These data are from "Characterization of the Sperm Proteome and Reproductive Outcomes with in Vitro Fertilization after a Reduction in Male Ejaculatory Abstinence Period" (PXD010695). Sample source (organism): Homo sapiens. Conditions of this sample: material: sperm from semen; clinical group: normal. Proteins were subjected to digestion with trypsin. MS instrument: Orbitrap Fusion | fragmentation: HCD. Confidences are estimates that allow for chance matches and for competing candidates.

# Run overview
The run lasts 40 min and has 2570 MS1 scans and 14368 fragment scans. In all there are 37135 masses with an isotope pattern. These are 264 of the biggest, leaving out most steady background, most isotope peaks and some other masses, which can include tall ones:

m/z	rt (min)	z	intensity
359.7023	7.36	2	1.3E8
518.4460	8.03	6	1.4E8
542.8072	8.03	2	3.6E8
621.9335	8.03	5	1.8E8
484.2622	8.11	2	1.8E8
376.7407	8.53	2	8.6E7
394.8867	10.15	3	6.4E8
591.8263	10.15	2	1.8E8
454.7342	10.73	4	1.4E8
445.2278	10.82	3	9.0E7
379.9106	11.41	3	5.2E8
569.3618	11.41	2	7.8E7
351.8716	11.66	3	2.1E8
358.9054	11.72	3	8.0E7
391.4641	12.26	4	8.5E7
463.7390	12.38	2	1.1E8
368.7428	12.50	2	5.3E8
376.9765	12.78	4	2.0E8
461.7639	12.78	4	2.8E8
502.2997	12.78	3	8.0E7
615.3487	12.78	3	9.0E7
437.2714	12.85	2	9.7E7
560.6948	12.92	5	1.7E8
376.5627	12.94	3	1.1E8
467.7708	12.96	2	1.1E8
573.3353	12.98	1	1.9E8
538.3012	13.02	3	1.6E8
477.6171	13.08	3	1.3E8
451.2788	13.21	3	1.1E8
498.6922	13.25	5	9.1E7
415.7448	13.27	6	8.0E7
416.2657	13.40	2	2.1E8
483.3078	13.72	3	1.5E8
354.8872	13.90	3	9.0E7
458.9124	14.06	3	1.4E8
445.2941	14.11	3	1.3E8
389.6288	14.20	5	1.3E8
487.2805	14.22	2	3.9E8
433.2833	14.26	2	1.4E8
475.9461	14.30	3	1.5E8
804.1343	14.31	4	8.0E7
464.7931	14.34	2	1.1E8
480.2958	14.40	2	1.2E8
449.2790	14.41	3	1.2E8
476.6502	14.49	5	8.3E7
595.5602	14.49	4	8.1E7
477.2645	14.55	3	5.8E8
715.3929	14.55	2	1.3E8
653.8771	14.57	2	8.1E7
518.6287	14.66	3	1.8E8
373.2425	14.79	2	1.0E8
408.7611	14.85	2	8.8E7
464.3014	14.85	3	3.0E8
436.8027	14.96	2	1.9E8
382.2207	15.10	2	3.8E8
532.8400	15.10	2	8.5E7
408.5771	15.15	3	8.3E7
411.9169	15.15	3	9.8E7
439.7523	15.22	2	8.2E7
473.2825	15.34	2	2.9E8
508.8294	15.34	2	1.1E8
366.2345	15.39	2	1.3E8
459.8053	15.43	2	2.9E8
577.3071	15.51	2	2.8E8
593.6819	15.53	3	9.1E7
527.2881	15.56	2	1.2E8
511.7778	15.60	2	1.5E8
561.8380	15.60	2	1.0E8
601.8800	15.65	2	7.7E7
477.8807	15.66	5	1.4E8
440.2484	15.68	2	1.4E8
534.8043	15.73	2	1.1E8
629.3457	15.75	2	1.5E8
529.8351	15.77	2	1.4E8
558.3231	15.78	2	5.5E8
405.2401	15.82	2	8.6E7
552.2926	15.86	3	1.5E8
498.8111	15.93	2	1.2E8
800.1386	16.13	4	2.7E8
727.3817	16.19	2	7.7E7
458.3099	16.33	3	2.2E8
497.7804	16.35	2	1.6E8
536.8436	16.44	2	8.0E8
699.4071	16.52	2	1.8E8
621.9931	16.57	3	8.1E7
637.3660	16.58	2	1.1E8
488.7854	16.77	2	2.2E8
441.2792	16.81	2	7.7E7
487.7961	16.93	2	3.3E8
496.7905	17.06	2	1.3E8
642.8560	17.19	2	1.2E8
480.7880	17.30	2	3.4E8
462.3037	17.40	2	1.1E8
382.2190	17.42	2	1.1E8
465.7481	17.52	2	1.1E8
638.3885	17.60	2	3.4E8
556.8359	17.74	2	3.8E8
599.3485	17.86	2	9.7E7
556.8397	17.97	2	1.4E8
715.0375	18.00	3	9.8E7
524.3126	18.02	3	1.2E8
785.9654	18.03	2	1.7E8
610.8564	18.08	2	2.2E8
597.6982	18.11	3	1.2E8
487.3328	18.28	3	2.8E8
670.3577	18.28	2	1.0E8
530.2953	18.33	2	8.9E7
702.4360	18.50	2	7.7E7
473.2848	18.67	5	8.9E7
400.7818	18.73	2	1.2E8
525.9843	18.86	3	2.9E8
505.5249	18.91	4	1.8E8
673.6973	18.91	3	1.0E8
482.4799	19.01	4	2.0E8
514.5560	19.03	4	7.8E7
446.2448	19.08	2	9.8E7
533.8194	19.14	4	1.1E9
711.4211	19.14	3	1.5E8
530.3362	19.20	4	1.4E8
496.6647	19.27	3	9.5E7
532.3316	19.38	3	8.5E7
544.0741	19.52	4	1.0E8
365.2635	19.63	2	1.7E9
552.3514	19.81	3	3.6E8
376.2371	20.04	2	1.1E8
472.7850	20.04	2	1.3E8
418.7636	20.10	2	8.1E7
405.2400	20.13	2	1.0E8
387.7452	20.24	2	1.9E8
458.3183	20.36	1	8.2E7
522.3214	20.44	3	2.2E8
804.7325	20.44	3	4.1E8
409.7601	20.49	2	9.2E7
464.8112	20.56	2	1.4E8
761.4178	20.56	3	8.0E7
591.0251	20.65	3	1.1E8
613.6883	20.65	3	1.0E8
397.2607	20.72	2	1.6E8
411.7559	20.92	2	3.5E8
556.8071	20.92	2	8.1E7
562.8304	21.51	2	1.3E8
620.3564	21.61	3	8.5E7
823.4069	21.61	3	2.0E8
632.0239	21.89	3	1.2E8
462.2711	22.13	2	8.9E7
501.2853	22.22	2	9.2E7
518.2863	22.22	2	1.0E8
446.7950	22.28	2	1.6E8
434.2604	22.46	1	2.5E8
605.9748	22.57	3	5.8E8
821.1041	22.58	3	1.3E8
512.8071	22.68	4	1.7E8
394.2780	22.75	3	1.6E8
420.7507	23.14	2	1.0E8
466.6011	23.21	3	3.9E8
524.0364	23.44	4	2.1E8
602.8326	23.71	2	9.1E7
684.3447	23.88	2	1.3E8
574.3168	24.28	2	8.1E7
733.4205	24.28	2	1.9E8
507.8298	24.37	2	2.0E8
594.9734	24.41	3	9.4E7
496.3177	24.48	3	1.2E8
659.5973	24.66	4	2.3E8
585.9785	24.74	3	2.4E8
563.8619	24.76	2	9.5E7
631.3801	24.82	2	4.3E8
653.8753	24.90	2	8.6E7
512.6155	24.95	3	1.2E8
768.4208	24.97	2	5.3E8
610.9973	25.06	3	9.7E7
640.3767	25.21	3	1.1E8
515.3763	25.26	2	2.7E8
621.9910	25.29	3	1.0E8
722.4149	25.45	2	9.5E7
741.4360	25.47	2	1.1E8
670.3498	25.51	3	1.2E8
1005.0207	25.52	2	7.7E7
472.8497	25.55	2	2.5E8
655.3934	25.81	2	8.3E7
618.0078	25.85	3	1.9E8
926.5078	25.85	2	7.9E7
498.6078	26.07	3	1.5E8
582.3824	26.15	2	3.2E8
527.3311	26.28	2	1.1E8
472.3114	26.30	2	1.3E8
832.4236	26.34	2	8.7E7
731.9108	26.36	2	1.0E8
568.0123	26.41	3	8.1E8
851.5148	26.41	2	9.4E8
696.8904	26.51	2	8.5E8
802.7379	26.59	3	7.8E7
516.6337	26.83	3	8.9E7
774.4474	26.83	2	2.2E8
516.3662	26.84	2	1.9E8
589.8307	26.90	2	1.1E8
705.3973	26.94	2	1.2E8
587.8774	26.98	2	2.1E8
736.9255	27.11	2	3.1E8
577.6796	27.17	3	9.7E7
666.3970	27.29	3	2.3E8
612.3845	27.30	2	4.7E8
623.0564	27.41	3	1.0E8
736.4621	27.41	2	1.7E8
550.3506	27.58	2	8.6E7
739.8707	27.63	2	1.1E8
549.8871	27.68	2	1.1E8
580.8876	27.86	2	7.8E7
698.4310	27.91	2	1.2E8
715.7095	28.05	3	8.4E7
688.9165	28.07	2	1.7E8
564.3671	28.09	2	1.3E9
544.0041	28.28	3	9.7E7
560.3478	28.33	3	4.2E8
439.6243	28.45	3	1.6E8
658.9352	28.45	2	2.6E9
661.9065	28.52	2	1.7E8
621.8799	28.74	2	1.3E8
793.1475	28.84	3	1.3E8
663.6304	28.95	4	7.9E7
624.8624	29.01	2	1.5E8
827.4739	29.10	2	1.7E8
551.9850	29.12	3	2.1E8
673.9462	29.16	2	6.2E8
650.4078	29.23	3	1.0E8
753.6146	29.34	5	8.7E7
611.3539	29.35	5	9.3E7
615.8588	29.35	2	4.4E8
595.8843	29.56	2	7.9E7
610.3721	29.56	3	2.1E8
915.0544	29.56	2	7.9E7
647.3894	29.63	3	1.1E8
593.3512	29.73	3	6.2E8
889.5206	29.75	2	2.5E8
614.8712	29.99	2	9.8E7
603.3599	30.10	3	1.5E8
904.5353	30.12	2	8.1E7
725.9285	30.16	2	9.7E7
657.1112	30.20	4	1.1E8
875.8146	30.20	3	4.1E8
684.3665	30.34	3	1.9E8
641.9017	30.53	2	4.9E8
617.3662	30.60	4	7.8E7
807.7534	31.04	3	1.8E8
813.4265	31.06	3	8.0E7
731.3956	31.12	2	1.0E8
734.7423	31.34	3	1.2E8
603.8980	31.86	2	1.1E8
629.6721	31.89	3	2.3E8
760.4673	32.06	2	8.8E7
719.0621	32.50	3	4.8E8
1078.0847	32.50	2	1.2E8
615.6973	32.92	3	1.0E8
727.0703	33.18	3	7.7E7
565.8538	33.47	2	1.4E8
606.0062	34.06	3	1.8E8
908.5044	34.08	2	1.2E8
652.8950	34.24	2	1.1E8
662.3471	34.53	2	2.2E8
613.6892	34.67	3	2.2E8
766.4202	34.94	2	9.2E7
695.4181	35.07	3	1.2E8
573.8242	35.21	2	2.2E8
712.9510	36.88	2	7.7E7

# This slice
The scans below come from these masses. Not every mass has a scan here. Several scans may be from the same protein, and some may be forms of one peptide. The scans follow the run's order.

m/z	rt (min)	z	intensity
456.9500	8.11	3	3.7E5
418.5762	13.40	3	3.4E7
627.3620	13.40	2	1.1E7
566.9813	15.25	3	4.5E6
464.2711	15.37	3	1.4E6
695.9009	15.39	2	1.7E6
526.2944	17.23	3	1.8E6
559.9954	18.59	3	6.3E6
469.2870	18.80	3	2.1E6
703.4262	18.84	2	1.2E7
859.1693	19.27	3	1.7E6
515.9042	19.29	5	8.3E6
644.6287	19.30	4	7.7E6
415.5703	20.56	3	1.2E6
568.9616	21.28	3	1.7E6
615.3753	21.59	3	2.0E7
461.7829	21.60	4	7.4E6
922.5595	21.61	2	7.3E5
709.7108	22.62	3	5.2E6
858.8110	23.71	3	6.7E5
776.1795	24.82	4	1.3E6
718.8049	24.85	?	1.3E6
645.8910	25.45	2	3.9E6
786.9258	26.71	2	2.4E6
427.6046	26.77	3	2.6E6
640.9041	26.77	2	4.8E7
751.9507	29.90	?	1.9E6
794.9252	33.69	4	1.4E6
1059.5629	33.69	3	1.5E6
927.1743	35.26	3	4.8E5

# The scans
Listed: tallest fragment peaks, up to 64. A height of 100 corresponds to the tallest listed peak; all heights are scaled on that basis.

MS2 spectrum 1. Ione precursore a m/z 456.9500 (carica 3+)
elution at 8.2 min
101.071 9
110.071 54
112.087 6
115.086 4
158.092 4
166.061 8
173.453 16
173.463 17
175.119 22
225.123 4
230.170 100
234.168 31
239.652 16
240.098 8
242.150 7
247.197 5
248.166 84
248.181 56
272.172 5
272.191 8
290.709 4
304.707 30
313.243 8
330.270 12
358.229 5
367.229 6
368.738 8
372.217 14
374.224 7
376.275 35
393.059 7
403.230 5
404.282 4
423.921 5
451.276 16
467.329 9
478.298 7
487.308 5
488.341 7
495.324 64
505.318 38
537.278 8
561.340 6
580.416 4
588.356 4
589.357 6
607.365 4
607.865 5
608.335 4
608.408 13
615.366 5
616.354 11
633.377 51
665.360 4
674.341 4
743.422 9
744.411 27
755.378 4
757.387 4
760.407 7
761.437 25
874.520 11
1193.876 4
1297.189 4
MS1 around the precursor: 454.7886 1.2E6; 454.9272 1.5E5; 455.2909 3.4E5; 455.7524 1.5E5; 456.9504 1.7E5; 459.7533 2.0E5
Ions assigned:
m/z 376.275: y(1) +K(tmt)
m/z 505.318: y(2) +E
m/z 633.377: y(3) +Q
m/z 761.437: y(4) +Q
m/z 874.520: y(5) +L
m/z 495.324: b(2) +K(tmt)H
m/z 248.166: b(2)(2+)
m/z 608.408: b(3) +L
m/z 304.707: b(3)(2+)
m/z 368.738: b(4)(2+) +Q
m/z 487.308: y(2)-H2O
m/z 615.366: y(3)-H2O
m/z 616.354: y(3)-NH3
m/z 743.422: y(4)-H2O
m/z 744.411: y(4)-NH3
m/z 372.217: y(4)-H2O(2+)
m/z 478.298: b(2)-NH3
m/z 239.652: b(2)-NH3(2+)
m/z 330.270: a(1)
m/z 467.329: a(2)
m/z 580.416: a(3)
m/z 451.276: prec-NH3(3+)
m/z 242.150: int. LQ
m/z 101.071: immonium Q
m/z 110.071: immonium H
m/z 230.170: cleaved tag
Assignment: K(tmt)HLQQEK(tmt) (medium, 65%) or (tmt)-KHLQQEK(tmt) (very low, 20%)

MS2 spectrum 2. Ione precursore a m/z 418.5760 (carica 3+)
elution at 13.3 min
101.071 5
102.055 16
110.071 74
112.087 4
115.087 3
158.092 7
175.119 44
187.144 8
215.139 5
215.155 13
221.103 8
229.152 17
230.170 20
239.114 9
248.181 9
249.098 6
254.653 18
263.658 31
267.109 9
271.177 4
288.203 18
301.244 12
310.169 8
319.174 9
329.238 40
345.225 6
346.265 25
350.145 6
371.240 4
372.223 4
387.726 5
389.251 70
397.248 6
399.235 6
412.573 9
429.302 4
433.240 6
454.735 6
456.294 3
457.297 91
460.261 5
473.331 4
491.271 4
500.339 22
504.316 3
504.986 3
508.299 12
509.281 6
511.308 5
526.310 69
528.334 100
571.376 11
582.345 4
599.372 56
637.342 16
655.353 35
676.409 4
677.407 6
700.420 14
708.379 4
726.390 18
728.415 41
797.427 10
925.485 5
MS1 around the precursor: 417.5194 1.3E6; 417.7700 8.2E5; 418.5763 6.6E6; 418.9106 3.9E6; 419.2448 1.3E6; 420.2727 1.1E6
Ions assigned:
m/z 175.119: y(1) +R
m/z 288.203: y(2) +L
m/z 389.251: y(3) +T
m/z 526.310: y(4) +H
m/z 263.658: y(4)(2+)
m/z 655.353: y(5) +E
m/z 726.390: y(6) +A
m/z 797.427: y(7) +A
m/z 925.485: y(8) +Q
m/z 329.238: b(1) +(tmt)-V
m/z 457.297: b(2) +Q
m/z 528.334: b(3) +A
m/z 599.372: b(4) +A
m/z 728.415: b(5) +E
m/z 433.240: b(6)(2+) +H
m/z 158.092: y(1)-NH3
m/z 271.177: y(2)-NH3
m/z 371.240: y(3)-H2O
m/z 372.223: y(3)-NH3
m/z 508.299: y(4)-H2O
m/z 509.281: y(4)-NH3
m/z 254.653: y(4)-H2O(2+)
m/z 637.342: y(5)-H2O
m/z 319.174: y(5)-H2O(2+)
m/z 708.379: y(6)-H2O
m/z 454.735: y(8)-NH3(2+)
m/z 511.308: b(3)-NH3
m/z 582.345: b(4)-NH3
m/z 301.244: a(1)
m/z 429.302: a(2)
m/z 500.339: a(3)
m/z 571.376: a(4)
m/z 700.420: a(5)
m/z 412.573: prec-H2O(3+)
m/z 187.144: int. TL-CO
m/z 215.139: int. TL
m/z 221.103: int. HT-H2O
m/z 239.114: int. HT
m/z 249.098: int. EH-H2O
m/z 267.109: int. EH
m/z 101.071: immonium Q
m/z 102.055: immonium E
m/z 110.071: immonium H
m/z 112.087: immonium R-NH3
m/z 230.170: cleaved tag
Assignment: (tmt)-VQAAEHTLR (high, 99%)

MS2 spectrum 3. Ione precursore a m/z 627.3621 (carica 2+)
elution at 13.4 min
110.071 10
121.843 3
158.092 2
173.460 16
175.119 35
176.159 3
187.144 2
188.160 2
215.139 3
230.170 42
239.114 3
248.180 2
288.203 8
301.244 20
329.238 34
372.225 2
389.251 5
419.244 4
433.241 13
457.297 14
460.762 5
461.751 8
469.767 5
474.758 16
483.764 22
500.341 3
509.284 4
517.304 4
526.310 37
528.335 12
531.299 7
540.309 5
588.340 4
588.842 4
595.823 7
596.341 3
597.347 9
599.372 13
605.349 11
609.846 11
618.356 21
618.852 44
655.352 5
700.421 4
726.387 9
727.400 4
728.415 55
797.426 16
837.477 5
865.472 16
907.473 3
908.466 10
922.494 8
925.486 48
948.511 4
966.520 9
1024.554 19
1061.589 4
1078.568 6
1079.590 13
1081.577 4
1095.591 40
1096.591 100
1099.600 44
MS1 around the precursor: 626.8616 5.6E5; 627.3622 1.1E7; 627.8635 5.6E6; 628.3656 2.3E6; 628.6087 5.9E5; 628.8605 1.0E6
The same neutral mass as scan 2, at another charge and at about the same time. Shared peaks include that scan's y(1), y(2), y(3), y(4), y(5), y(6), y(7) and y(8).
Ions assigned:
m/z 175.119: y(1) +R
m/z 288.203: y(2) +L
m/z 389.251: y(3) +T
m/z 526.310: y(4) +H
m/z 655.352: y(5) +E
m/z 726.387: y(6) +A
m/z 797.426: y(7) +A
m/z 925.486: y(8) +Q
m/z 329.238: b(1) +(tmt)-V
m/z 457.297: b(2) +Q
m/z 528.335: b(3) +A
m/z 599.372: b(4) +A
m/z 728.415: b(5) +E
m/z 865.472: b(6) +H
m/z 433.241: b(6)(2+)
m/z 966.520: b(7) +T
m/z 483.764: b(7)(2+)
m/z 540.309: b(8)(2+) +L
m/z 158.092: y(1)-NH3
m/z 372.225: y(3)-NH3
m/z 509.284: y(4)-NH3
m/z 907.473: y(8)-H2O
m/z 908.466: y(8)-NH3
m/z 948.511: b(7)-H2O
m/z 474.758: b(7)-H2O(2+)
m/z 1061.589: b(8)-H2O
m/z 531.299: b(8)-H2O(2+)
m/z 301.244: a(1)
m/z 500.341: a(3)
m/z 700.421: a(5)
m/z 837.477: a(6)
m/z 618.356: prec-H2O(2+)
m/z 618.852: prec-NH3(2+)
m/z 187.144: int. TL-CO
m/z 215.139: int. TL
m/z 239.114: int. HT
m/z 110.071: immonium H
m/z 230.170: cleaved tag
Assignment: (tmt)-VQAAEHTLR (high, 99%)

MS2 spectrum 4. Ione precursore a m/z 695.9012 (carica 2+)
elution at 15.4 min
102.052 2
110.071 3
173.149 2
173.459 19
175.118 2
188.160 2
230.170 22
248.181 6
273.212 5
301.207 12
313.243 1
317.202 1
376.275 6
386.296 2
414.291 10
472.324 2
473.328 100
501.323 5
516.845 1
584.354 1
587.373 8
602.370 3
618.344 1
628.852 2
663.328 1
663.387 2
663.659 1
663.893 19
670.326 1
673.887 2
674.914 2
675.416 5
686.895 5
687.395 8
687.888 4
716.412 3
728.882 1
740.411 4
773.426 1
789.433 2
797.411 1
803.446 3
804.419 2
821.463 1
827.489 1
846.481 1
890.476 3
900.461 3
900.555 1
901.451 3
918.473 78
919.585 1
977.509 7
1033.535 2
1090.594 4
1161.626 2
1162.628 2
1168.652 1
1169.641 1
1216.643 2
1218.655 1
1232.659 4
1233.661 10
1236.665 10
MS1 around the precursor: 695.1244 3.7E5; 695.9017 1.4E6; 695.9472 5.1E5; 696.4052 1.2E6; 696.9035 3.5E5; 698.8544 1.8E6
Ions assigned:
m/z 376.275: y(1) +K(tmt)
m/z 473.328: y(2) +P
m/z 789.433: y(5) +NSD
m/z 890.476: y(6) +T
m/z 977.509: y(7) +S
m/z 1090.594: y(8) +L
m/z 301.207: b(1) +(tmt)-A
m/z 414.291: b(2) +L
m/z 501.323: b(3) +S
m/z 602.370: b(4) +T
m/z 716.412: b(5) +N
m/z 803.446: b(6) +S
m/z 918.473: b(7) +D
m/z 584.354: b(4)-H2O
m/z 900.461: b(7)-H2O
m/z 901.451: b(7)-NH3
m/z 273.212: a(1)
m/z 386.296: a(2)
m/z 686.895: prec-H2O(2+)
m/z 230.170: cleaved tag
m/z 687.395: prec-H2O(2+)+i
Assignment: (tmt)-ALSTNSDPK(tmt) (high, 99%)

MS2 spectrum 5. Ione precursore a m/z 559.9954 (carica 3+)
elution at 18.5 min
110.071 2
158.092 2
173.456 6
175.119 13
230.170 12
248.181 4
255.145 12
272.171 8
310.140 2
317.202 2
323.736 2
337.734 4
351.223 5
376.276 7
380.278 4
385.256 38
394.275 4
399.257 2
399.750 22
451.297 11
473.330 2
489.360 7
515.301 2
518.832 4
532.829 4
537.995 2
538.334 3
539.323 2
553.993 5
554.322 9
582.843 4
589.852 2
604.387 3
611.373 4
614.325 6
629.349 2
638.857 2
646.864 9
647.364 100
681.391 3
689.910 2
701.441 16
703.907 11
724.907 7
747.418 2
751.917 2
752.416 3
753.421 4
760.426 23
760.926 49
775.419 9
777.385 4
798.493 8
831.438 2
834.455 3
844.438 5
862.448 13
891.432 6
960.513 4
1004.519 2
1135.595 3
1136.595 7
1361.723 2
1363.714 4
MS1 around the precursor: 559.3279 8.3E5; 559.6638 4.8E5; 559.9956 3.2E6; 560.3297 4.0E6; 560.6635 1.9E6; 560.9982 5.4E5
Ions assigned:
m/z 175.119: y(1) +R
m/z 272.171: y(2) +P
m/z 385.256: y(3) +I
m/z 614.325: y(6) +GGD
m/z 777.385: y(7) +Y
m/z 891.432: y(8) +N
m/z 1004.519: y(9) +I
m/z 681.391: y(10)(2+) +K(tmt)
m/z 317.202: b(1) +(tmt)-S
m/z 337.734: b(2)(2+) +K(tmt)
m/z 394.275: b(3)(2+) +I
m/z 451.297: b(4)(2+) +N
m/z 532.829: b(5)(2+) +Y
m/z 589.852: b(7)(2+) +GG
m/z 647.364: b(8)(2+) +D
m/z 703.907: b(9)(2+) +I
m/z 158.092: y(1)-NH3
m/z 255.145: y(2)-NH3
m/z 638.857: b(8)-NH3(2+)
m/z 553.993: prec-H2O(3+)
m/z 554.322: prec-NH3(3+)
m/z 230.170: cleaved tag
Assignment: (tmt)-SK(tmt)INYGGDIPR (high, 99%)

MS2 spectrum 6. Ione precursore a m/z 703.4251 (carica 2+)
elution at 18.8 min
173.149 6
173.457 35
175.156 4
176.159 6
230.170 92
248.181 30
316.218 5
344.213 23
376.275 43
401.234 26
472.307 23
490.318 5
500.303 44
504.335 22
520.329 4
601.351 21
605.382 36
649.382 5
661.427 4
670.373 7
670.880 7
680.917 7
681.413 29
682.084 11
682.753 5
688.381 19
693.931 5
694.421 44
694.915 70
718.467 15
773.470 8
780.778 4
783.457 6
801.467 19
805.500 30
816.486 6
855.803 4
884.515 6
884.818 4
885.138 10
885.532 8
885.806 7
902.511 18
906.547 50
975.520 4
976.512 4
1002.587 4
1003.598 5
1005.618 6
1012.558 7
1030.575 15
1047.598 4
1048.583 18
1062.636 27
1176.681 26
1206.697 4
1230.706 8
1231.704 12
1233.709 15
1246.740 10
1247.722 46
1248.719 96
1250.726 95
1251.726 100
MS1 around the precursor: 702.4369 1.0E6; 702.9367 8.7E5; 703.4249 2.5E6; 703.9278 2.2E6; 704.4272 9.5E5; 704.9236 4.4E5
Ions assigned:
m/z 376.275: y(1) +K(tmt)
m/z 504.335: y(2) +Q
m/z 605.382: y(3) +T
m/z 718.467: y(4) +L
m/z 805.500: y(5) +S
m/z 906.547: y(6) +T
m/z 1005.618: y(7) +V
m/z 1062.636: y(8) +G
m/z 344.213: b(1) +(tmt)-N
m/z 401.234: b(2) +G
m/z 500.303: b(3) +V
m/z 601.351: b(4) +T
m/z 688.381: b(5) +S
m/z 801.467: b(6) +L
m/z 902.511: b(7) +T
m/z 1030.575: b(8) +Q
m/z 670.373: b(5)-H2O
m/z 783.457: b(6)-H2O
m/z 1012.558: b(8)-H2O
m/z 316.218: a(1)
m/z 472.307: a(3)
m/z 773.470: a(6)
m/z 694.421: prec-H2O(2+)
m/z 694.915: prec-NH3(2+)
m/z 230.170: cleaved tag
Assignment: (tmt)-NGVTSLTQK(tmt) (high, 99%)

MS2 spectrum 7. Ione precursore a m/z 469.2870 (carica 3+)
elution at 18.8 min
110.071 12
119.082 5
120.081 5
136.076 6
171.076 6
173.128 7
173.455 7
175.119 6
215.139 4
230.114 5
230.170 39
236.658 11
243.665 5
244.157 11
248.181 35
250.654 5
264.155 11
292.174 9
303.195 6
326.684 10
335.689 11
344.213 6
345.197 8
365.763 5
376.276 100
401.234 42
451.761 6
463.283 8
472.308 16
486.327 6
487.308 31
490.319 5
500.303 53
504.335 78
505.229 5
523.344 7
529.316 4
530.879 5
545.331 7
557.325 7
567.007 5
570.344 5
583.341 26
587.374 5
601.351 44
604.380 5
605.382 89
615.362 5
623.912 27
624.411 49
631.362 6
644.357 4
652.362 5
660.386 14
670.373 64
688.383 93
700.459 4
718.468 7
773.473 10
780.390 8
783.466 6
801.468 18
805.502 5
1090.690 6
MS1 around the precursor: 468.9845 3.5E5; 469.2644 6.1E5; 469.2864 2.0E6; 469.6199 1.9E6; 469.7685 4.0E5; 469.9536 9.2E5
The same neutral mass as scan 6, at another charge and at about the same time. The peaks in common include scan 6's b(4), b(5), b(6), y(1), y(2), y(3), y(4) and y(5).
Ions assigned:
m/z 376.276: y(1) +K(tmt)
m/z 504.335: y(2) +Q
m/z 605.382: y(3) +T
m/z 303.195: y(3)(2+)
m/z 718.468: y(4) +L
m/z 805.502: y(5) +S
m/z 344.213: b(1) +(tmt)-N
m/z 401.234: b(2) +G
m/z 500.303: b(3) +V
m/z 601.351: b(4) +T
m/z 688.383: b(5) +S
m/z 801.468: b(6) +L
m/z 486.327: y(2)-H2O
m/z 487.308: y(2)-NH3
m/z 244.157: y(2)-NH3(2+)
m/z 587.374: y(3)-H2O
m/z 700.459: y(4)-H2O
m/z 583.341: b(4)-H2O
m/z 670.373: b(5)-H2O
m/z 472.308: a(3)
m/z 660.386: a(5)
m/z 773.473: a(6)
m/z 463.283: prec-H2O(3+)
m/z 215.139: int. LT
m/z 230.114: int. TQ
m/z 230.170: cleaved tag
Assignment: (tmt)-NGVTSLTQK(tmt) (high, 99%)

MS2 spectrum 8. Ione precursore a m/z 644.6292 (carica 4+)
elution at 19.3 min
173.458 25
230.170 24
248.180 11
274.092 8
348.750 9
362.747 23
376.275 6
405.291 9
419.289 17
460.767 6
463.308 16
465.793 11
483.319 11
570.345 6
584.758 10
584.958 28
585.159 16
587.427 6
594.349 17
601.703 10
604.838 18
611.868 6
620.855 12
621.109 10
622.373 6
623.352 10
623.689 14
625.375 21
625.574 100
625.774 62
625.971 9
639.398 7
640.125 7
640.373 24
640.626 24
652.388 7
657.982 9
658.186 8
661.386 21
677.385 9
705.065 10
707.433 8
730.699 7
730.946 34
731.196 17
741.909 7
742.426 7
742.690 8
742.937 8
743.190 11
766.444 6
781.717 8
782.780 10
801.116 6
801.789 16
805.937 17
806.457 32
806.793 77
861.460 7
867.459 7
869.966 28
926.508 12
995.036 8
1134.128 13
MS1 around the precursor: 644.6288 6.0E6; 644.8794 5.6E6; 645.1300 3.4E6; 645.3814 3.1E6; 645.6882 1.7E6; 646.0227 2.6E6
Ions assigned:
m/z 376.275: y(1) +K(tmt)
m/z 463.308: y(2) +S
m/z 594.349: y(3) +M
m/z 707.433: y(4) +L
m/z 867.459: y(5) +C(cam)
m/z 677.385: y(7)(2+) +K(tmt)E
m/z 741.909: y(8)(2+) +E
m/z 805.937: y(9)(2+) +Q
m/z 869.966: y(10)(2+) +Q
m/z 926.508: y(11)(2+) +L
m/z 995.036: y(12)(2+) +H
m/z 587.427: b(1) +(tmt)-K(tmt)
m/z 362.747: b(2)(2+) +H
m/z 419.289: b(3)(2+) +L
m/z 483.319: b(4)(2+) +Q
m/z 611.868: b(6)(2+) +QE
m/z 570.345: b(8)(3+) +K(tmt)E
m/z 623.689: b(9)(3+) +C(cam)
m/z 661.386: b(10)(3+) +L
m/z 705.065: b(11)(3+) +M
m/z 861.460: y(10)-NH3(2+)
m/z 640.125: prec-H2O(4+)
m/z 640.373: prec-NH3(4+)
m/z 230.170: cleaved tag
m/z 640.626: prec-NH3(4+)+i
Assignment: (tmt)-K(tmt)HLQQEK(tmt)EC(cam)LMSK(tmt) (high, 99%)

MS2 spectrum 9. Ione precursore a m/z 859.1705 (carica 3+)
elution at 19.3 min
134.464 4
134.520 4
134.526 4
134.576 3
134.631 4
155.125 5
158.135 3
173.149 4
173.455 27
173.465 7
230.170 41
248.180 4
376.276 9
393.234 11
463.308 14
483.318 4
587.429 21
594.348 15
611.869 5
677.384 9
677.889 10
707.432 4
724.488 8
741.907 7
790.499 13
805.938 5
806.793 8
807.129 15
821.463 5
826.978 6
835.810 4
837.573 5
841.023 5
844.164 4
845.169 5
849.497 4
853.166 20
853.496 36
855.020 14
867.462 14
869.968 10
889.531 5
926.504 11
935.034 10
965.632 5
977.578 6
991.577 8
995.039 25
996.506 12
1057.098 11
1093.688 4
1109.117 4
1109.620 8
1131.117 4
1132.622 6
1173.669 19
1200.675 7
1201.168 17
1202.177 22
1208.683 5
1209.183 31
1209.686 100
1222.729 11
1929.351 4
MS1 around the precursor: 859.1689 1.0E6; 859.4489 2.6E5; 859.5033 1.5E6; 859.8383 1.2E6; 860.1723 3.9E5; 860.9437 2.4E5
Same neutral mass as scan 8, at another charge and at about the same time. Shared peaks include scan 8's y(4), y(5), y(7)(2+), y(8)(2+), y(9)(2+), y(10)(2+), y(11)(2+) and y(12)(2+).
Ions assigned:
m/z 376.276: y(1) +K(tmt)
m/z 463.308: y(2) +S
m/z 594.348: y(3) +M
m/z 707.432: y(4) +L
m/z 867.462: y(5) +C(cam)
m/z 996.506: y(6) +E
m/z 677.384: y(7)(2+) +K(tmt)
m/z 741.907: y(8)(2+) +E
m/z 805.938: y(9)(2+) +Q
m/z 869.968: y(10)(2+) +Q
m/z 926.504: y(11)(2+) +L
m/z 995.039: y(12)(2+) +H
m/z 587.429: b(1) +(tmt)-K(tmt)
m/z 724.488: b(2) +H
m/z 837.573: b(3) +L
m/z 965.632: b(4) +Q
m/z 483.318: b(4)(2+)
m/z 1093.688: b(5) +Q
m/z 1222.729: b(6) +E
m/z 611.869: b(6)(2+)
m/z 790.499: b(7)(2+) +K(tmt)
m/z 855.020: b(8)(2+) +E
m/z 935.034: b(9)(2+) +C(cam)
m/z 991.577: b(10)(2+) +L
m/z 1057.098: b(11)(2+) +M
m/z 853.166: prec-H2O(3+)
m/z 853.496: prec-NH3(3+)
m/z 230.170: cleaved tag
m/z 677.889: y(7)(2+)+i
Assignment: (tmt)-K(tmt)HLQQEK(tmt)EC(cam)LMSK(tmt) (high, 99%)

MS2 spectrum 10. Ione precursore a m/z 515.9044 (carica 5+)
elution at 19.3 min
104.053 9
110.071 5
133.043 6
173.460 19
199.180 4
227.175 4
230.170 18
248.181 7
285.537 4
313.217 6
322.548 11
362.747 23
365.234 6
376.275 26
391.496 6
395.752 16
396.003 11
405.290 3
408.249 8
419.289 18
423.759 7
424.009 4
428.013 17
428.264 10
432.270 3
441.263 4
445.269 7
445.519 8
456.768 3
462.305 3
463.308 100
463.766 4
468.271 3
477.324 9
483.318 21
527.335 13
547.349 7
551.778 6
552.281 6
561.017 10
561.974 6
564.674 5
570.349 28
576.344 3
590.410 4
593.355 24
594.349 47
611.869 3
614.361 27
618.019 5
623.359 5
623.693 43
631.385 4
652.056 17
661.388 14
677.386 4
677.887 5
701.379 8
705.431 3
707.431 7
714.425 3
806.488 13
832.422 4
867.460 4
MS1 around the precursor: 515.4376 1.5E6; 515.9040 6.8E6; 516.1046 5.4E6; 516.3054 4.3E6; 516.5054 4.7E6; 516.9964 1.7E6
The same neutral mass as scan 8, in a different charge state and at about the same time. Recurring here: that scan's b(9)(3+), b(10)(3+), y(1), y(2), y(3), y(4), y(5) and y(7)(2+).
Ions assigned:
m/z 376.275: y(1) +K(tmt)
m/z 463.308: y(2) +S
m/z 594.349: y(3) +M
m/z 707.431: y(4) +L
m/z 867.460: y(5) +C(cam)
m/z 677.386: y(7)(2+) +K(tmt)E
m/z 362.747: b(2)(2+) +(tmt)-K(tmt)H
m/z 419.289: b(3)(2+) +L
m/z 483.318: b(4)(2+) +Q
m/z 322.548: b(4)(3+)
m/z 547.349: b(5)(2+) +Q
m/z 365.234: b(5)(3+)
m/z 611.869: b(6)(2+) +E
m/z 408.249: b(6)(3+)
m/z 527.335: b(7)(3+) +K(tmt)
m/z 570.349: b(8)(3+) +E
m/z 623.693: b(9)(3+) +C(cam)
m/z 661.388: b(10)(3+) +L
m/z 104.053: immonium M
m/z 110.071: immonium H
m/z 133.043: immonium C(cam)
m/z 230.170: cleaved tag
m/z 677.887: y(7)(2+)+i
Assignment: (tmt)-K(tmt)HLQQEK(tmt)EC(cam)LMSK(tmt) (high, 99%)

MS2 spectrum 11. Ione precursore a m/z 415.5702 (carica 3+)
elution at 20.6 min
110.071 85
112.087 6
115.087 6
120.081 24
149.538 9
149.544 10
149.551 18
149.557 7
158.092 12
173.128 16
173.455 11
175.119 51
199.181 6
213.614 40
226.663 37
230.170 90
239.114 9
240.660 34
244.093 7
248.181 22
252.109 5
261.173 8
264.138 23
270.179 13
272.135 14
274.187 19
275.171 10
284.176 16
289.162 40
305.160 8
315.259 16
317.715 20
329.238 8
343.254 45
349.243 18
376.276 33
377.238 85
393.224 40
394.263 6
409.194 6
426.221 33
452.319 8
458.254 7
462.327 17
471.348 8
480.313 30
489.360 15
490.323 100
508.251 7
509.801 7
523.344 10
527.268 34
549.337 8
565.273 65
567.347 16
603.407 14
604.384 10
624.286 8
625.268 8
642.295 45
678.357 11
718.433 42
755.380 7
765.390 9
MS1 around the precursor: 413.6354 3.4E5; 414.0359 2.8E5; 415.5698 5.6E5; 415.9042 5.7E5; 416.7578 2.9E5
Ions assigned:
m/z 175.119: y(1) +R
m/z 289.162: y(2) +N
m/z 426.221: y(3) +H
m/z 213.614: y(3)(2+)
m/z 527.268: y(4) +T
m/z 264.138: y(4)(2+)
m/z 642.295: y(5) +D
m/z 755.380: y(6) +I
m/z 377.238: b(1) +(tmt)-F
m/z 490.323: b(2) +L
m/z 603.407: b(3) +I
m/z 718.433: b(4) +D
m/z 158.092: y(1)-NH3
m/z 272.135: y(2)-NH3
m/z 409.194: y(3)-NH3
m/z 624.286: y(5)-H2O
m/z 625.268: y(5)-NH3
m/z 349.243: a(1)
m/z 462.327: a(2)
m/z 239.114: int. TH
m/z 252.109: int. HN
m/z 110.071: immonium H
m/z 112.087: immonium R-NH3
m/z 120.081: immonium F
m/z 230.170: cleaved tag
Assignment: (tmt)-FLIDTHNR (high, 99%)

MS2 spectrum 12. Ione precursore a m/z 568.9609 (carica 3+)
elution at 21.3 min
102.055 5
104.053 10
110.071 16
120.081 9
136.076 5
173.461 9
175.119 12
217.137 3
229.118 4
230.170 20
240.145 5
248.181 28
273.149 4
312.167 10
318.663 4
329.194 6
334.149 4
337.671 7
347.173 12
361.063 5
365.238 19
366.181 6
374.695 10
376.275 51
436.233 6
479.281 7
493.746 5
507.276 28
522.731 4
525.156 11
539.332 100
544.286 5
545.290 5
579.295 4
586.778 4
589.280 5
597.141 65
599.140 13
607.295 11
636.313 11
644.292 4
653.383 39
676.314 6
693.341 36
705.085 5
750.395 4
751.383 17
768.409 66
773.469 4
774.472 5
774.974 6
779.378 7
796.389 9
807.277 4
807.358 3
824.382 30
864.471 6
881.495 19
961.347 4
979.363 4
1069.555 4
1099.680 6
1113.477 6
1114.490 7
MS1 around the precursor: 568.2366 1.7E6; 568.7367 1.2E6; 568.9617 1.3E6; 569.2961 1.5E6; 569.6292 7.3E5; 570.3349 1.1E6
Ions assigned:
m/z 376.275: y(1) +K(tmt)
m/z 653.383: y(3) +NY
m/z 768.409: y(4) +D
m/z 881.495: y(5) +I
m/z 1069.555: y(7) +GM
m/z 507.276: b(2) +(tmt)-NY
m/z 636.313: b(3) +E
m/z 693.341: b(4) +G
m/z 824.382: b(5) +M
m/z 750.395: y(4)-H2O
m/z 751.383: y(4)-NH3
m/z 864.471: y(5)-NH3
m/z 676.314: b(4)-NH3
m/z 807.358: b(5)-NH3
m/z 479.281: a(2)
m/z 796.389: a(5)
m/z 229.118: int. ID
m/z 102.055: immonium E
m/z 104.053: immonium M
m/z 136.076: immonium Y
m/z 230.170: cleaved tag
Assignment: (tmt)-NYEGMIDNYK(tmt) (high, 99%)

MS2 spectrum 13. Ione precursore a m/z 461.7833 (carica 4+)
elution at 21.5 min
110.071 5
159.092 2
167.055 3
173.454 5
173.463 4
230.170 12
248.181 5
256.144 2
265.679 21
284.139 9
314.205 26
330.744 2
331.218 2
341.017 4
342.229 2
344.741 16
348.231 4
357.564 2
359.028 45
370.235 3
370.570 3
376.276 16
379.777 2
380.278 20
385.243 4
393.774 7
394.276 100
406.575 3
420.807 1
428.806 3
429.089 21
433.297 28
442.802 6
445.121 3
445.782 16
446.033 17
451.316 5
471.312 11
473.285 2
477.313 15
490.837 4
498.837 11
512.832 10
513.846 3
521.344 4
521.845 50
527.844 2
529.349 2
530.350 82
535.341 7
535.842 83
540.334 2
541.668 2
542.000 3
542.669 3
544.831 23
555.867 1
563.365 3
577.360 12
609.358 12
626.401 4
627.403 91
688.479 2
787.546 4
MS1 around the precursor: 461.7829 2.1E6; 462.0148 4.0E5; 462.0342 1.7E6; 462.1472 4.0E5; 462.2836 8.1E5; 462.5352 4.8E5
Ions assigned:
m/z 376.276: y(1) +K(tmt)
m/z 433.297: y(2) +G
m/z 530.350: y(3) +P
m/z 265.679: y(3)(2+)
m/z 627.403: y(4) +P
m/z 314.205: y(4)(2+)
m/z 331.218: b(1) +(tmt)-T
m/z 688.479: b(2) +K(tmt)
m/z 344.741: b(2)(2+)
m/z 787.546: b(3) +V
m/z 394.276: b(3)(2+)
m/z 442.802: b(4)(2+) +P
m/z 535.842: b(5)(2+) +W
m/z 609.358: b(6)(2+) +M(ox)
m/z 445.782: prec-CH4SO(4+)
m/z 256.144: int. PW-CO
m/z 284.139: int. PW
m/z 159.092: immonium W
m/z 230.170: cleaved tag
m/z 446.033: prec-CH4SO(4+)+i
Assignment: (tmt)-TK(tmt)VPWM(ox)PPGK(tmt) (high, 99%)

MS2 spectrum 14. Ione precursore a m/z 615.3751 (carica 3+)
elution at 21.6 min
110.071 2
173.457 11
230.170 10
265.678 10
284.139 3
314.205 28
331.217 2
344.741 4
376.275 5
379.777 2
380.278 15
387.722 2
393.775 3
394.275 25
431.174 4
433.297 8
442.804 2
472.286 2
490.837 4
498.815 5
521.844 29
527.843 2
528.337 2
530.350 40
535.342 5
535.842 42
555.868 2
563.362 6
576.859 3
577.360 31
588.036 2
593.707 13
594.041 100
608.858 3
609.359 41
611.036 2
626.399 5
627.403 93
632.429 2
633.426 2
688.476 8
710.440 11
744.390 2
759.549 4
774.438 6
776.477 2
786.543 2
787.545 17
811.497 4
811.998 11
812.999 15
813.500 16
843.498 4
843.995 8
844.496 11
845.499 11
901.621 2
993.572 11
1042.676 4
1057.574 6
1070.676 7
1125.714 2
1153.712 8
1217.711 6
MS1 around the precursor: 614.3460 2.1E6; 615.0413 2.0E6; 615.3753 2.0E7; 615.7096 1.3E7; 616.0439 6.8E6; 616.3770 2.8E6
Same neutral mass as scan 13, at another charge and at about the same time. Recurring here: that scan's b(5)(2+), b(6)(2+), y(1), y(2), y(3), y(3)(2+), y(4) and y(4)(2+).
Ions assigned:
m/z 376.275: y(1) +K(tmt)
m/z 433.297: y(2) +G
m/z 530.350: y(3) +P
m/z 265.678: y(3)(2+)
m/z 627.403: y(4) +P
m/z 314.205: y(4)(2+)
m/z 774.438: y(5) +M(ox)
m/z 387.722: y(5)(2+)
m/z 1057.574: y(7) +PW
m/z 331.217: b(1) +(tmt)-T
m/z 688.476: b(2) +K(tmt)
m/z 344.741: b(2)(2+)
m/z 787.545: b(3) +V
m/z 394.275: b(3)(2+)
m/z 442.804: b(4)(2+) +P
m/z 1070.676: b(5) +W
m/z 535.842: b(5)(2+)
m/z 1217.711: b(6) +M(ox)
m/z 609.359: b(6)(2+)
m/z 710.440: y(5)-CH4SO
m/z 993.572: y(7)-CH4SO
m/z 1153.712: b(6)-CH4SO
m/z 759.549: a(3)
m/z 1042.676: a(5)
m/z 594.041: prec-CH4SO(3+)
m/z 284.139: int. PW
m/z 431.174: int. PWM(ox)
m/z 230.170: cleaved tag
Assignment: (tmt)-TK(tmt)VPWM(ox)PPGK(tmt) (high, 99%)

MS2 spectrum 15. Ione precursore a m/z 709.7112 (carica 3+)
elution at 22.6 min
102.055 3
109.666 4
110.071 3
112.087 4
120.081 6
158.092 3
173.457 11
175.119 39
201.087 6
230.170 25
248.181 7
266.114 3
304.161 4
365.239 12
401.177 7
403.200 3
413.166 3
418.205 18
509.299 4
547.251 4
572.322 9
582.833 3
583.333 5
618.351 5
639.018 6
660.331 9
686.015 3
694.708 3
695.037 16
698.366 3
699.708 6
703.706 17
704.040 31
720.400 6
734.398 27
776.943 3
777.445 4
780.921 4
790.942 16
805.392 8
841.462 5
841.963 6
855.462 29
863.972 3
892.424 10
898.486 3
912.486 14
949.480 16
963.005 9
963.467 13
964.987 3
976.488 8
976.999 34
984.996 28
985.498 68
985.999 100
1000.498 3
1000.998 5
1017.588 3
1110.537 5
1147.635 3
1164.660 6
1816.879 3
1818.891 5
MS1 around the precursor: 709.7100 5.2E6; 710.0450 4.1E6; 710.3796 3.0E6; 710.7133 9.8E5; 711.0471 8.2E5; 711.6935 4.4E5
Ions assigned:
m/z 175.119: y(1) +R
m/z 304.161: y(2) +E
m/z 418.205: y(3) +N
m/z 547.251: y(4) +E
m/z 660.331: y(5) +L
m/z 1017.588: y(6) +K(tmt)
m/z 509.299: y(6)(2+)
m/z 1164.660: y(7) +F
m/z 582.833: y(7)(2+)
m/z 618.351: y(8)(2+) +A
m/z 805.392: b(5)
m/z 892.424: b(6) +S
m/z 963.467: b(7) +A
m/z 1110.537: b(8) +F
m/z 734.398: b(9)(2+) +K(tmt)
m/z 790.942: b(10)(2+) +L
m/z 855.462: b(11)(2+) +E
m/z 912.486: b(12)(2+) +N
m/z 976.999: b(13)(2+) +E
m/z 158.092: y(1)-NH3
m/z 401.177: y(3)-NH3
m/z 1147.635: y(7)-NH3
m/z 703.706: prec-H2O(3+)
m/z 704.040: prec-NH3(3+)
m/z 201.087: int. AE
m/z 102.055: immonium E
m/z 112.087: immonium R-NH3
m/z 120.081: immonium F
m/z 230.170: cleaved tag
Assignment: (tmt)-Q(-nh3)TAEYSAFK(tmt)LENER (medium, 70%)

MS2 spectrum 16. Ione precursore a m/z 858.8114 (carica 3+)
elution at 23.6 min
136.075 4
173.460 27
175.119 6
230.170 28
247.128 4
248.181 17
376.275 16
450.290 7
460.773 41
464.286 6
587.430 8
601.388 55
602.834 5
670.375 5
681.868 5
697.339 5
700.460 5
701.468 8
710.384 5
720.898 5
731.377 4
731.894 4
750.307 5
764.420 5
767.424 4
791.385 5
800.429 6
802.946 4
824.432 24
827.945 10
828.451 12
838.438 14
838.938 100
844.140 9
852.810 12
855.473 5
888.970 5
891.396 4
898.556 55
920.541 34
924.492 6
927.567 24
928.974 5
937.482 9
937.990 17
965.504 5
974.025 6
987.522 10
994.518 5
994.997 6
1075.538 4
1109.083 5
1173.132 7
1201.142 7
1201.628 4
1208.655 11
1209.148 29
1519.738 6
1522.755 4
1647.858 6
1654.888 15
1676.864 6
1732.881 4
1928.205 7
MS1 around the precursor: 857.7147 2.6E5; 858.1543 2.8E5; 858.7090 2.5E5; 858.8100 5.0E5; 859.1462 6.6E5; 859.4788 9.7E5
Ions assigned:
m/z 376.275: y(1) +K(tmt)
m/z 601.388: y(3) +PQ
m/z 700.460: y(4) +V
m/z 898.556: y(6) +PT
m/z 1647.858: y(12)
m/z 824.432: y(12)(2+)
m/z 937.482: y(14)(2+) +PE
m/z 587.430: b(1) +(tmt)-K(tmt)
m/z 701.468: b(2) +N
m/z 927.567: b(4) +PE
m/z 464.286: b(4)(2+)
m/z 670.375: b(7)(2+) +PWE
m/z 720.898: b(8)(2+) +T
m/z 1676.864: b(10) +VD(na)
m/z 838.938: b(10)(2+)
m/z 937.990: b(12)(2+) +PT
m/z 987.522: b(13)(2+) +V
m/z 928.974: b(12)-H2O(2+)
m/z 852.810: prec-H2O(3+)
m/z 750.307: int. PWETVD(na)
m/z 230.170: cleaved tag
Assignment: (tmt)-K(tmt)NPEPWETVDPTVPQK(tmt) plus a sodium ion in place of a proton (+21.982 Da), site not determined (fairly high, 90%)

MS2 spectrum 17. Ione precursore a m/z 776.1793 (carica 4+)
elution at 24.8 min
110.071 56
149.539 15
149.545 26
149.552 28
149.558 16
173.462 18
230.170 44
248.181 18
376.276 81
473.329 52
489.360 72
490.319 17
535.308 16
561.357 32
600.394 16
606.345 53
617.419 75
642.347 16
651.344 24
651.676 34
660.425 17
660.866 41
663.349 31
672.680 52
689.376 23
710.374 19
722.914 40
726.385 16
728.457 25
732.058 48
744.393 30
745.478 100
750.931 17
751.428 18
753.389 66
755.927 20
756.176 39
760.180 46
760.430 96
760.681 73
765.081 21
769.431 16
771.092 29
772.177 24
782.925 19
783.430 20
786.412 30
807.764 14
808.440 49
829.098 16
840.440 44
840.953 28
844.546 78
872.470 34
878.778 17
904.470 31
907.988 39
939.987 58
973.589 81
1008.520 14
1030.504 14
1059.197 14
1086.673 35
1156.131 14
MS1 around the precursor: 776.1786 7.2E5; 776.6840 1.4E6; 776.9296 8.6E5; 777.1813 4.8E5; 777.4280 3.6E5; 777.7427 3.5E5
Ions assigned:
m/z 376.276: y(1) +K(tmt)
m/z 489.360: y(2) +L
m/z 617.419: y(3) +Q
m/z 745.478: y(4) +Q
m/z 844.546: y(5) +V
m/z 973.589: y(6) +E
m/z 1086.673: y(7) +L
m/z 769.431: y(11)(2+)
m/z 751.428: y(15)(3+)
m/z 535.308: b(3) +(tmt)-ASF
m/z 606.345: b(4) +A
m/z 726.385: b(9)(2+)
m/z 782.925: b(10)(2+) +L
m/z 840.440: b(11)(2+) +N(deam)
m/z 904.470: b(12)(2+) +Q
m/z 939.987: b(13)(2+) +A
m/z 1008.520: b(14)(2+) +H
m/z 672.680: b(14)(3+)
m/z 710.374: b(15)(3+) +L
m/z 753.389: b(16)(3+) +E
m/z 786.412: b(17)(3+) +V
m/z 829.098: b(18)(3+) +Q
m/z 600.394: y(3)-NH3
m/z 728.457: y(4)-NH3
m/z 760.430: y(11)-H2O(2+)
m/z 1030.504: b(8)-CH4SO
m/z 760.180: prec-CH4SO(4+)
m/z 110.071: immonium H
m/z 230.170: cleaved tag
m/z 783.430: b(10)(2+)+i
Assignment: (tmt)-ASFAPM(ox)EDK(tmt)LN(deam)QAHLEVQQLK(tmt) (high, 98%)

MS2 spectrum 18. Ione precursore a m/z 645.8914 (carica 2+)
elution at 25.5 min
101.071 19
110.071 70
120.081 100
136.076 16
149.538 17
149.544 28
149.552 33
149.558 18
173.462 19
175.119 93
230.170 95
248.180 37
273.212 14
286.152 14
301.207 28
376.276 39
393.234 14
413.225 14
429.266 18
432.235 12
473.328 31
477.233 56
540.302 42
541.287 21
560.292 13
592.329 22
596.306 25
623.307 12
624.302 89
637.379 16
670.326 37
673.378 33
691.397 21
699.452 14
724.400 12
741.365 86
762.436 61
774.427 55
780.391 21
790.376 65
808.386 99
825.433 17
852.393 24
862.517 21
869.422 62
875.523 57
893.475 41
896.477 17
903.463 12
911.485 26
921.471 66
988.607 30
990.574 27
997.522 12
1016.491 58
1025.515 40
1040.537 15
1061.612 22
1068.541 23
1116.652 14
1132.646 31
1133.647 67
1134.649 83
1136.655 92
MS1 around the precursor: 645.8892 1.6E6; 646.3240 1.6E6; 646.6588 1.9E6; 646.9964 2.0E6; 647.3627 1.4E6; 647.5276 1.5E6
Ions assigned:
m/z 175.119: y(1) +R
m/z 699.452: y(6)
m/z 862.517: y(7) +Y
m/z 990.574: y(8) +Q
m/z 301.207: b(1) +(tmt)-A
m/z 429.266: b(2) +Q
m/z 592.329: b(3) +Y
m/z 691.397: b(4) +V
m/z 762.436: b(5) +A
m/z 875.523: b(6) +L
m/z 988.607: b(7) +L
m/z 286.152: y(2)-NH3
m/z 273.212: a(1)
m/z 637.379: prec-NH3(2+)
m/z 101.071: immonium Q
m/z 136.076: immonium Y
m/z 230.170: cleaved tag
Assignment: (tmt)-AQYVALLQR (high, 99%)

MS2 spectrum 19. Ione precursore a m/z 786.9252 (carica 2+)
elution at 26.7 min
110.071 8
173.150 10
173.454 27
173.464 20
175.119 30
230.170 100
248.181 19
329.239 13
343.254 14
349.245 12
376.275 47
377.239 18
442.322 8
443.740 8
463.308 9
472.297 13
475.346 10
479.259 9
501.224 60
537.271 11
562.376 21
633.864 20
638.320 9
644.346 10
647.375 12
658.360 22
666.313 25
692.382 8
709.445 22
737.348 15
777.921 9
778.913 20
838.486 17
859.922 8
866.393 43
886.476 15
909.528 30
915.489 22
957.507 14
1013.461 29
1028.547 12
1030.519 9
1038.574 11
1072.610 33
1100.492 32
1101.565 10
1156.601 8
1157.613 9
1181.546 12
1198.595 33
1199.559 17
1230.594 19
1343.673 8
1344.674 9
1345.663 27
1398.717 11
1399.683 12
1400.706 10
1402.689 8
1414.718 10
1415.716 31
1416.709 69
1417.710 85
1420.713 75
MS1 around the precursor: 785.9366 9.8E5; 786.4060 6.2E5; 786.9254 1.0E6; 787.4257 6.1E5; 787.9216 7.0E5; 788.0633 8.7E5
Ions assigned:
m/z 175.119: y(1) +R
m/z 915.489: y(8)
m/z 1030.519: y(9) +D
m/z 1230.594: y(11) +EA
m/z 343.254: b(1) +(tmt)-L
m/z 472.297: b(2) +E
m/z 658.360: b(4) +AD
m/z 886.476: b(6) +EV
m/z 957.507: b(7) +A
m/z 1028.547: b(8) +A
m/z 1156.601: b(9) +Q
m/z 1398.717: b(11) +LE
m/z 777.921: prec-H2O(2+)
m/z 230.170: cleaved tag
m/z 1157.613: b(9)+i
Assignment: (tmt)-LEADEVAAQLER (high, 99%)

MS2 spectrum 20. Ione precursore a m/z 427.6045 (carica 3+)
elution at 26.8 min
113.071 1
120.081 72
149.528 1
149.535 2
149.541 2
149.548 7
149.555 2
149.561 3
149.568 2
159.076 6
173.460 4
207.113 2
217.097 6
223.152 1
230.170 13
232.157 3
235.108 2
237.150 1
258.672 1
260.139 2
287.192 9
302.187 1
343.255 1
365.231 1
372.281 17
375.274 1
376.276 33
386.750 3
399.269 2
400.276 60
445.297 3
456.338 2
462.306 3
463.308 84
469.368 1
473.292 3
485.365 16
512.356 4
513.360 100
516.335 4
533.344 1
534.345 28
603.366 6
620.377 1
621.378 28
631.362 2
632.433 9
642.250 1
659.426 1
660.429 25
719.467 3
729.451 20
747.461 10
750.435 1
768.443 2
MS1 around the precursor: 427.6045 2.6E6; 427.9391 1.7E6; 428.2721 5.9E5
Ions assigned:
m/z 376.276: y(1) +K(tmt)
m/z 463.308: y(2) +S
m/z 232.157: y(2)(2+)
m/z 534.345: y(3) +A
m/z 621.378: y(4) +S
m/z 768.443: y(5) +F
m/z 287.192: b(1) +(tmt)-G
m/z 400.276: b(2) +L
m/z 513.360: b(3) +L
m/z 660.429: b(4) +F
m/z 747.461: b(5) +S
m/z 445.297: y(2)-H2O
m/z 223.152: y(2)-H2O(2+)
m/z 516.335: y(3)-H2O
m/z 258.672: y(3)-H2O(2+)
m/z 603.366: y(4)-H2O
m/z 302.187: y(4)-H2O(2+)
m/z 750.435: y(5)-H2O
m/z 729.451: b(5)-H2O
m/z 372.281: a(2)
m/z 485.365: a(3)
m/z 632.433: a(4)
m/z 719.467: a(5)
m/z 159.076: int. SA
m/z 207.113: int. FS-CO
m/z 217.097: int. FS-H2O
m/z 235.108: int. FS
m/z 120.081: immonium F
m/z 230.170: cleaved tag
Assignment: (tmt)-GLLFSASK(tmt) (high, 99%)

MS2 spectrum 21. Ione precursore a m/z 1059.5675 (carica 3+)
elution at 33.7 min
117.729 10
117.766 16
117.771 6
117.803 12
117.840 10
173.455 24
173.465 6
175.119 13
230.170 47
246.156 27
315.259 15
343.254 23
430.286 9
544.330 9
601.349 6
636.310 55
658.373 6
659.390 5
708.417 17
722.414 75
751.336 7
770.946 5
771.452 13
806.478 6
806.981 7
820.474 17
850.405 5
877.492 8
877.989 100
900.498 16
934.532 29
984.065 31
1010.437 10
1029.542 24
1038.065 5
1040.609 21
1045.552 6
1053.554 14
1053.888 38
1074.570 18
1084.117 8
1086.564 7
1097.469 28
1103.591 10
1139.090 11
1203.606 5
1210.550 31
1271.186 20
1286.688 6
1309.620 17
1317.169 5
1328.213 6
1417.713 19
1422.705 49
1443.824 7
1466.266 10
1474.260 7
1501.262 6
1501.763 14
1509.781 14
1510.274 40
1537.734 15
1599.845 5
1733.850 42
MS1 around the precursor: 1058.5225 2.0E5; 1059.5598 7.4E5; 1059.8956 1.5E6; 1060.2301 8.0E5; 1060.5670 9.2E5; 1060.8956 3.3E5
Ions assigned:
m/z 175.119: y(1) +R
m/z 246.156: y(2) +A
m/z 636.310: y(5) +NFE
m/z 751.336: y(6) +D
m/z 850.405: y(7) +V
m/z 1010.437: y(8) +C(cam)
m/z 1097.469: y(9) +S
m/z 1210.550: y(10) +L
m/z 1309.620: y(11) +V
m/z 1422.705: y(12) +L
m/z 1537.734: y(13) +D
m/z 1733.850: y(15) +PV
m/z 1074.570: y(17)(2+) +GK(tmt)
m/z 1139.090: y(18)(2+) +E
m/z 1203.606: y(19)(2+) +E
m/z 1317.169: y(22)(2+) +GGL
m/z 1417.713: y(24)(2+) +SN
m/z 343.254: b(1) +(tmt)-I
m/z 430.286: b(2) +S
m/z 544.330: b(3) +N
m/z 601.349: b(4) +G
m/z 658.373: b(5) +G
m/z 771.452: b(6) +L
m/z 900.498: b(7) +E
m/z 1029.542: b(8) +E
m/z 1086.564: b(9) +G
m/z 1443.824: b(10) +K(tmt)
m/z 722.414: b(10)(2+)
m/z 770.946: b(11)(2+) +P
m/z 820.474: b(12)(2+) +V
m/z 877.989: b(13)(2+) +D
m/z 934.532: b(14)(2+) +L
m/z 984.065: b(15)(2+) +V
m/z 1040.609: b(16)(2+) +L
m/z 1084.117: b(17)(2+) +S
m/z 1271.186: b(20)(2+) +C(cam)VD
m/z 1328.213: b(21)(2+) +N
m/z 1466.266: b(23)(2+) +FE
m/z 315.259: a(1)
m/z 1053.554: prec-H2O(3+)
m/z 1053.888: prec-NH3(3+)
m/z 230.170: cleaved tag
Assignment: (tmt)-ISNGGLEEGK(tmt)PVDLVLSC(cam)VDNFEAR (fairly high, 90%)

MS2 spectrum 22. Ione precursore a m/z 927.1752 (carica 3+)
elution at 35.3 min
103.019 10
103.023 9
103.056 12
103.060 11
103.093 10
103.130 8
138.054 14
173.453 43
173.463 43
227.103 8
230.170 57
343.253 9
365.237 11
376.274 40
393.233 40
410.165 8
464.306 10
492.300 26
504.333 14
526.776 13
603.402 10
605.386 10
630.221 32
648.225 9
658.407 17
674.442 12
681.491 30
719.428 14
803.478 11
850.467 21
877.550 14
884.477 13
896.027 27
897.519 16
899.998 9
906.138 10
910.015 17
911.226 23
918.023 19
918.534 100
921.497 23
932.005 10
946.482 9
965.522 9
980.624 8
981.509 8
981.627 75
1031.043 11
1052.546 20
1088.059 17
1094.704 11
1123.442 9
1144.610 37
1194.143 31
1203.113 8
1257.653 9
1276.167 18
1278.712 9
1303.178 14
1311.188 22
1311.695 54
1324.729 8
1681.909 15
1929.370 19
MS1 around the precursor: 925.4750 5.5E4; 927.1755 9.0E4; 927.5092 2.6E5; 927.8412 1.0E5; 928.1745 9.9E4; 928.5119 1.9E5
Ions assigned:
m/z 376.274: y(1) +K(tmt)
m/z 504.333: y(2) +Q
m/z 603.402: y(3) +V
m/z 674.442: y(4) +A
m/z 803.478: y(5) +E
m/z 899.998: y(14)(2+)
m/z 965.522: y(15)(2+) +M
m/z 1031.043: y(16)(2+) +M
m/z 1088.059: y(17)(2+) +N
m/z 1144.610: y(18)(2+) +L
m/z 1194.143: y(19)(2+) +V
m/z 393.233: b(1) +(tmt)-Y
m/z 492.300: b(2) +V
m/z 605.386: b(3) +L
m/z 719.428: b(4) +N
m/z 850.467: b(5) +M
m/z 981.509: b(6) +M
m/z 1052.546: b(7) +A
m/z 1278.712: b(9) +LL
m/z 1324.729: y(10)-NH3
m/z 365.237: a(1)
m/z 464.306: a(2)
m/z 921.497: prec-NH3(3+)
m/z 230.170: cleaved tag
Assignment: (tmt)-YVLNMMALLC(cam)APVRDEAVQK(tmt) (high, 99%)

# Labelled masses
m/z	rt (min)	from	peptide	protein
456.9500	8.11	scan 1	K(tmt)HLQQEK(tmt) (site uncertain)	ODF2
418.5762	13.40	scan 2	(tmt)-VQAAEHTLR	UBA5
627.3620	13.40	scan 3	(tmt)-VQAAEHTLR	UBA5
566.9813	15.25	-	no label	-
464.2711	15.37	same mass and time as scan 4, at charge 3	(tmt)-ALSTNSDPK(tmt)	OXSM
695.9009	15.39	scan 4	(tmt)-ALSTNSDPK(tmt)	OXSM
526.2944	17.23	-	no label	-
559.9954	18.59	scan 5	(tmt)-SK(tmt)INYGGDIPR	SEC14L2
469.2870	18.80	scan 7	(tmt)-NGVTSLTQK(tmt)	ODF2
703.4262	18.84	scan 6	(tmt)-NGVTSLTQK(tmt)	ODF2
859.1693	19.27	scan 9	(tmt)-K(tmt)HLQQEK(tmt)EC(cam)LMSK(tmt)	ODF2
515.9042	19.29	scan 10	(tmt)-K(tmt)HLQQEK(tmt)EC(cam)LMSK(tmt)	ODF2
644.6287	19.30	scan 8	(tmt)-K(tmt)HLQQEK(tmt)EC(cam)LMSK(tmt)	ODF2
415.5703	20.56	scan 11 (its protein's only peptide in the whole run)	(tmt)-FLIDTHNR	CD109 (rests on one peptide)
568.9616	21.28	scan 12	(tmt)-NYEGMIDNYK(tmt)	ODF2
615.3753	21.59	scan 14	(tmt)-TK(tmt)VPWM(ox)PPGK(tmt)	ODF2
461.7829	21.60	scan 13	(tmt)-TK(tmt)VPWM(ox)PPGK(tmt)	ODF2
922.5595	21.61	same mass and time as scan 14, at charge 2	(tmt)-TK(tmt)VPWM(ox)PPGK(tmt)	ODF2
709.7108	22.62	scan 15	(tmt)-Q(-nh3)TAEYSAFK(tmt)LENER (uncertain)	ODF2, if the peptide is right
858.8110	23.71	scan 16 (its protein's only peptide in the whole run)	(tmt)-K(tmt)NPEPWETVDPTVPQK(tmt), carrying a sodium ion in place of a proton (+21.982 Da) at an undetermined site	NMES1 (rests on one peptide)
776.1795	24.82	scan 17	(tmt)-ASFAPM(ox)EDK(tmt)LN(deam)QAHLEVQQLK(tmt)	ODF2
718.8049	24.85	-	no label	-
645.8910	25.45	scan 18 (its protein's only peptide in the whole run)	(tmt)-AQYVALLQR	LEFTY1 (rests on one peptide)
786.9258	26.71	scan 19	(tmt)-LEADEVAAQLER	ODF2
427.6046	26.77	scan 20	(tmt)-GLLFSASK(tmt)	SEC14L2
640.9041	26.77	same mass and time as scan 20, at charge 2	(tmt)-GLLFSASK(tmt)	SEC14L2
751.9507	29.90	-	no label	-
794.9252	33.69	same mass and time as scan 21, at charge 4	(tmt)-ISNGGLEEGK(tmt)PVDLVLSC(cam)VDNFEAR	UBA5
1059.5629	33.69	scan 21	(tmt)-ISNGGLEEGK(tmt)PVDLVLSC(cam)VDNFEAR	UBA5
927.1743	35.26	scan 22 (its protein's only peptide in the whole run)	(tmt)-YVLNMMALLC(cam)APVRDEAVQK(tmt)	TCP11 (rests on one peptide)

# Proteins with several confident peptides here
- Scans 1, 6, 7, 8, 9, 10, 12, 13, 14, 17 and 19: 7 peptides of Outer dense fiber protein 2 (ODF2, Q5BJF6). These scans cover residues 18-26, 63-72, 198-210, 513-533, 538-547 and 555-566 of its 829 residues. Scan 15 may belong here too.
- Scans 2, 3 and 21: 2 peptides of Ubiquitin-like modifier-activating enzyme 5 (UBA5, Q9GZZ9). These scans cover residues 128-136 and 164-188 of its 404 residues.
- Scans 5 and 20: 2 peptides of SEC14-like protein 2 (SEC14L2, O76054). These scans cover residues 110-117 and 256-266 of its 403 residues.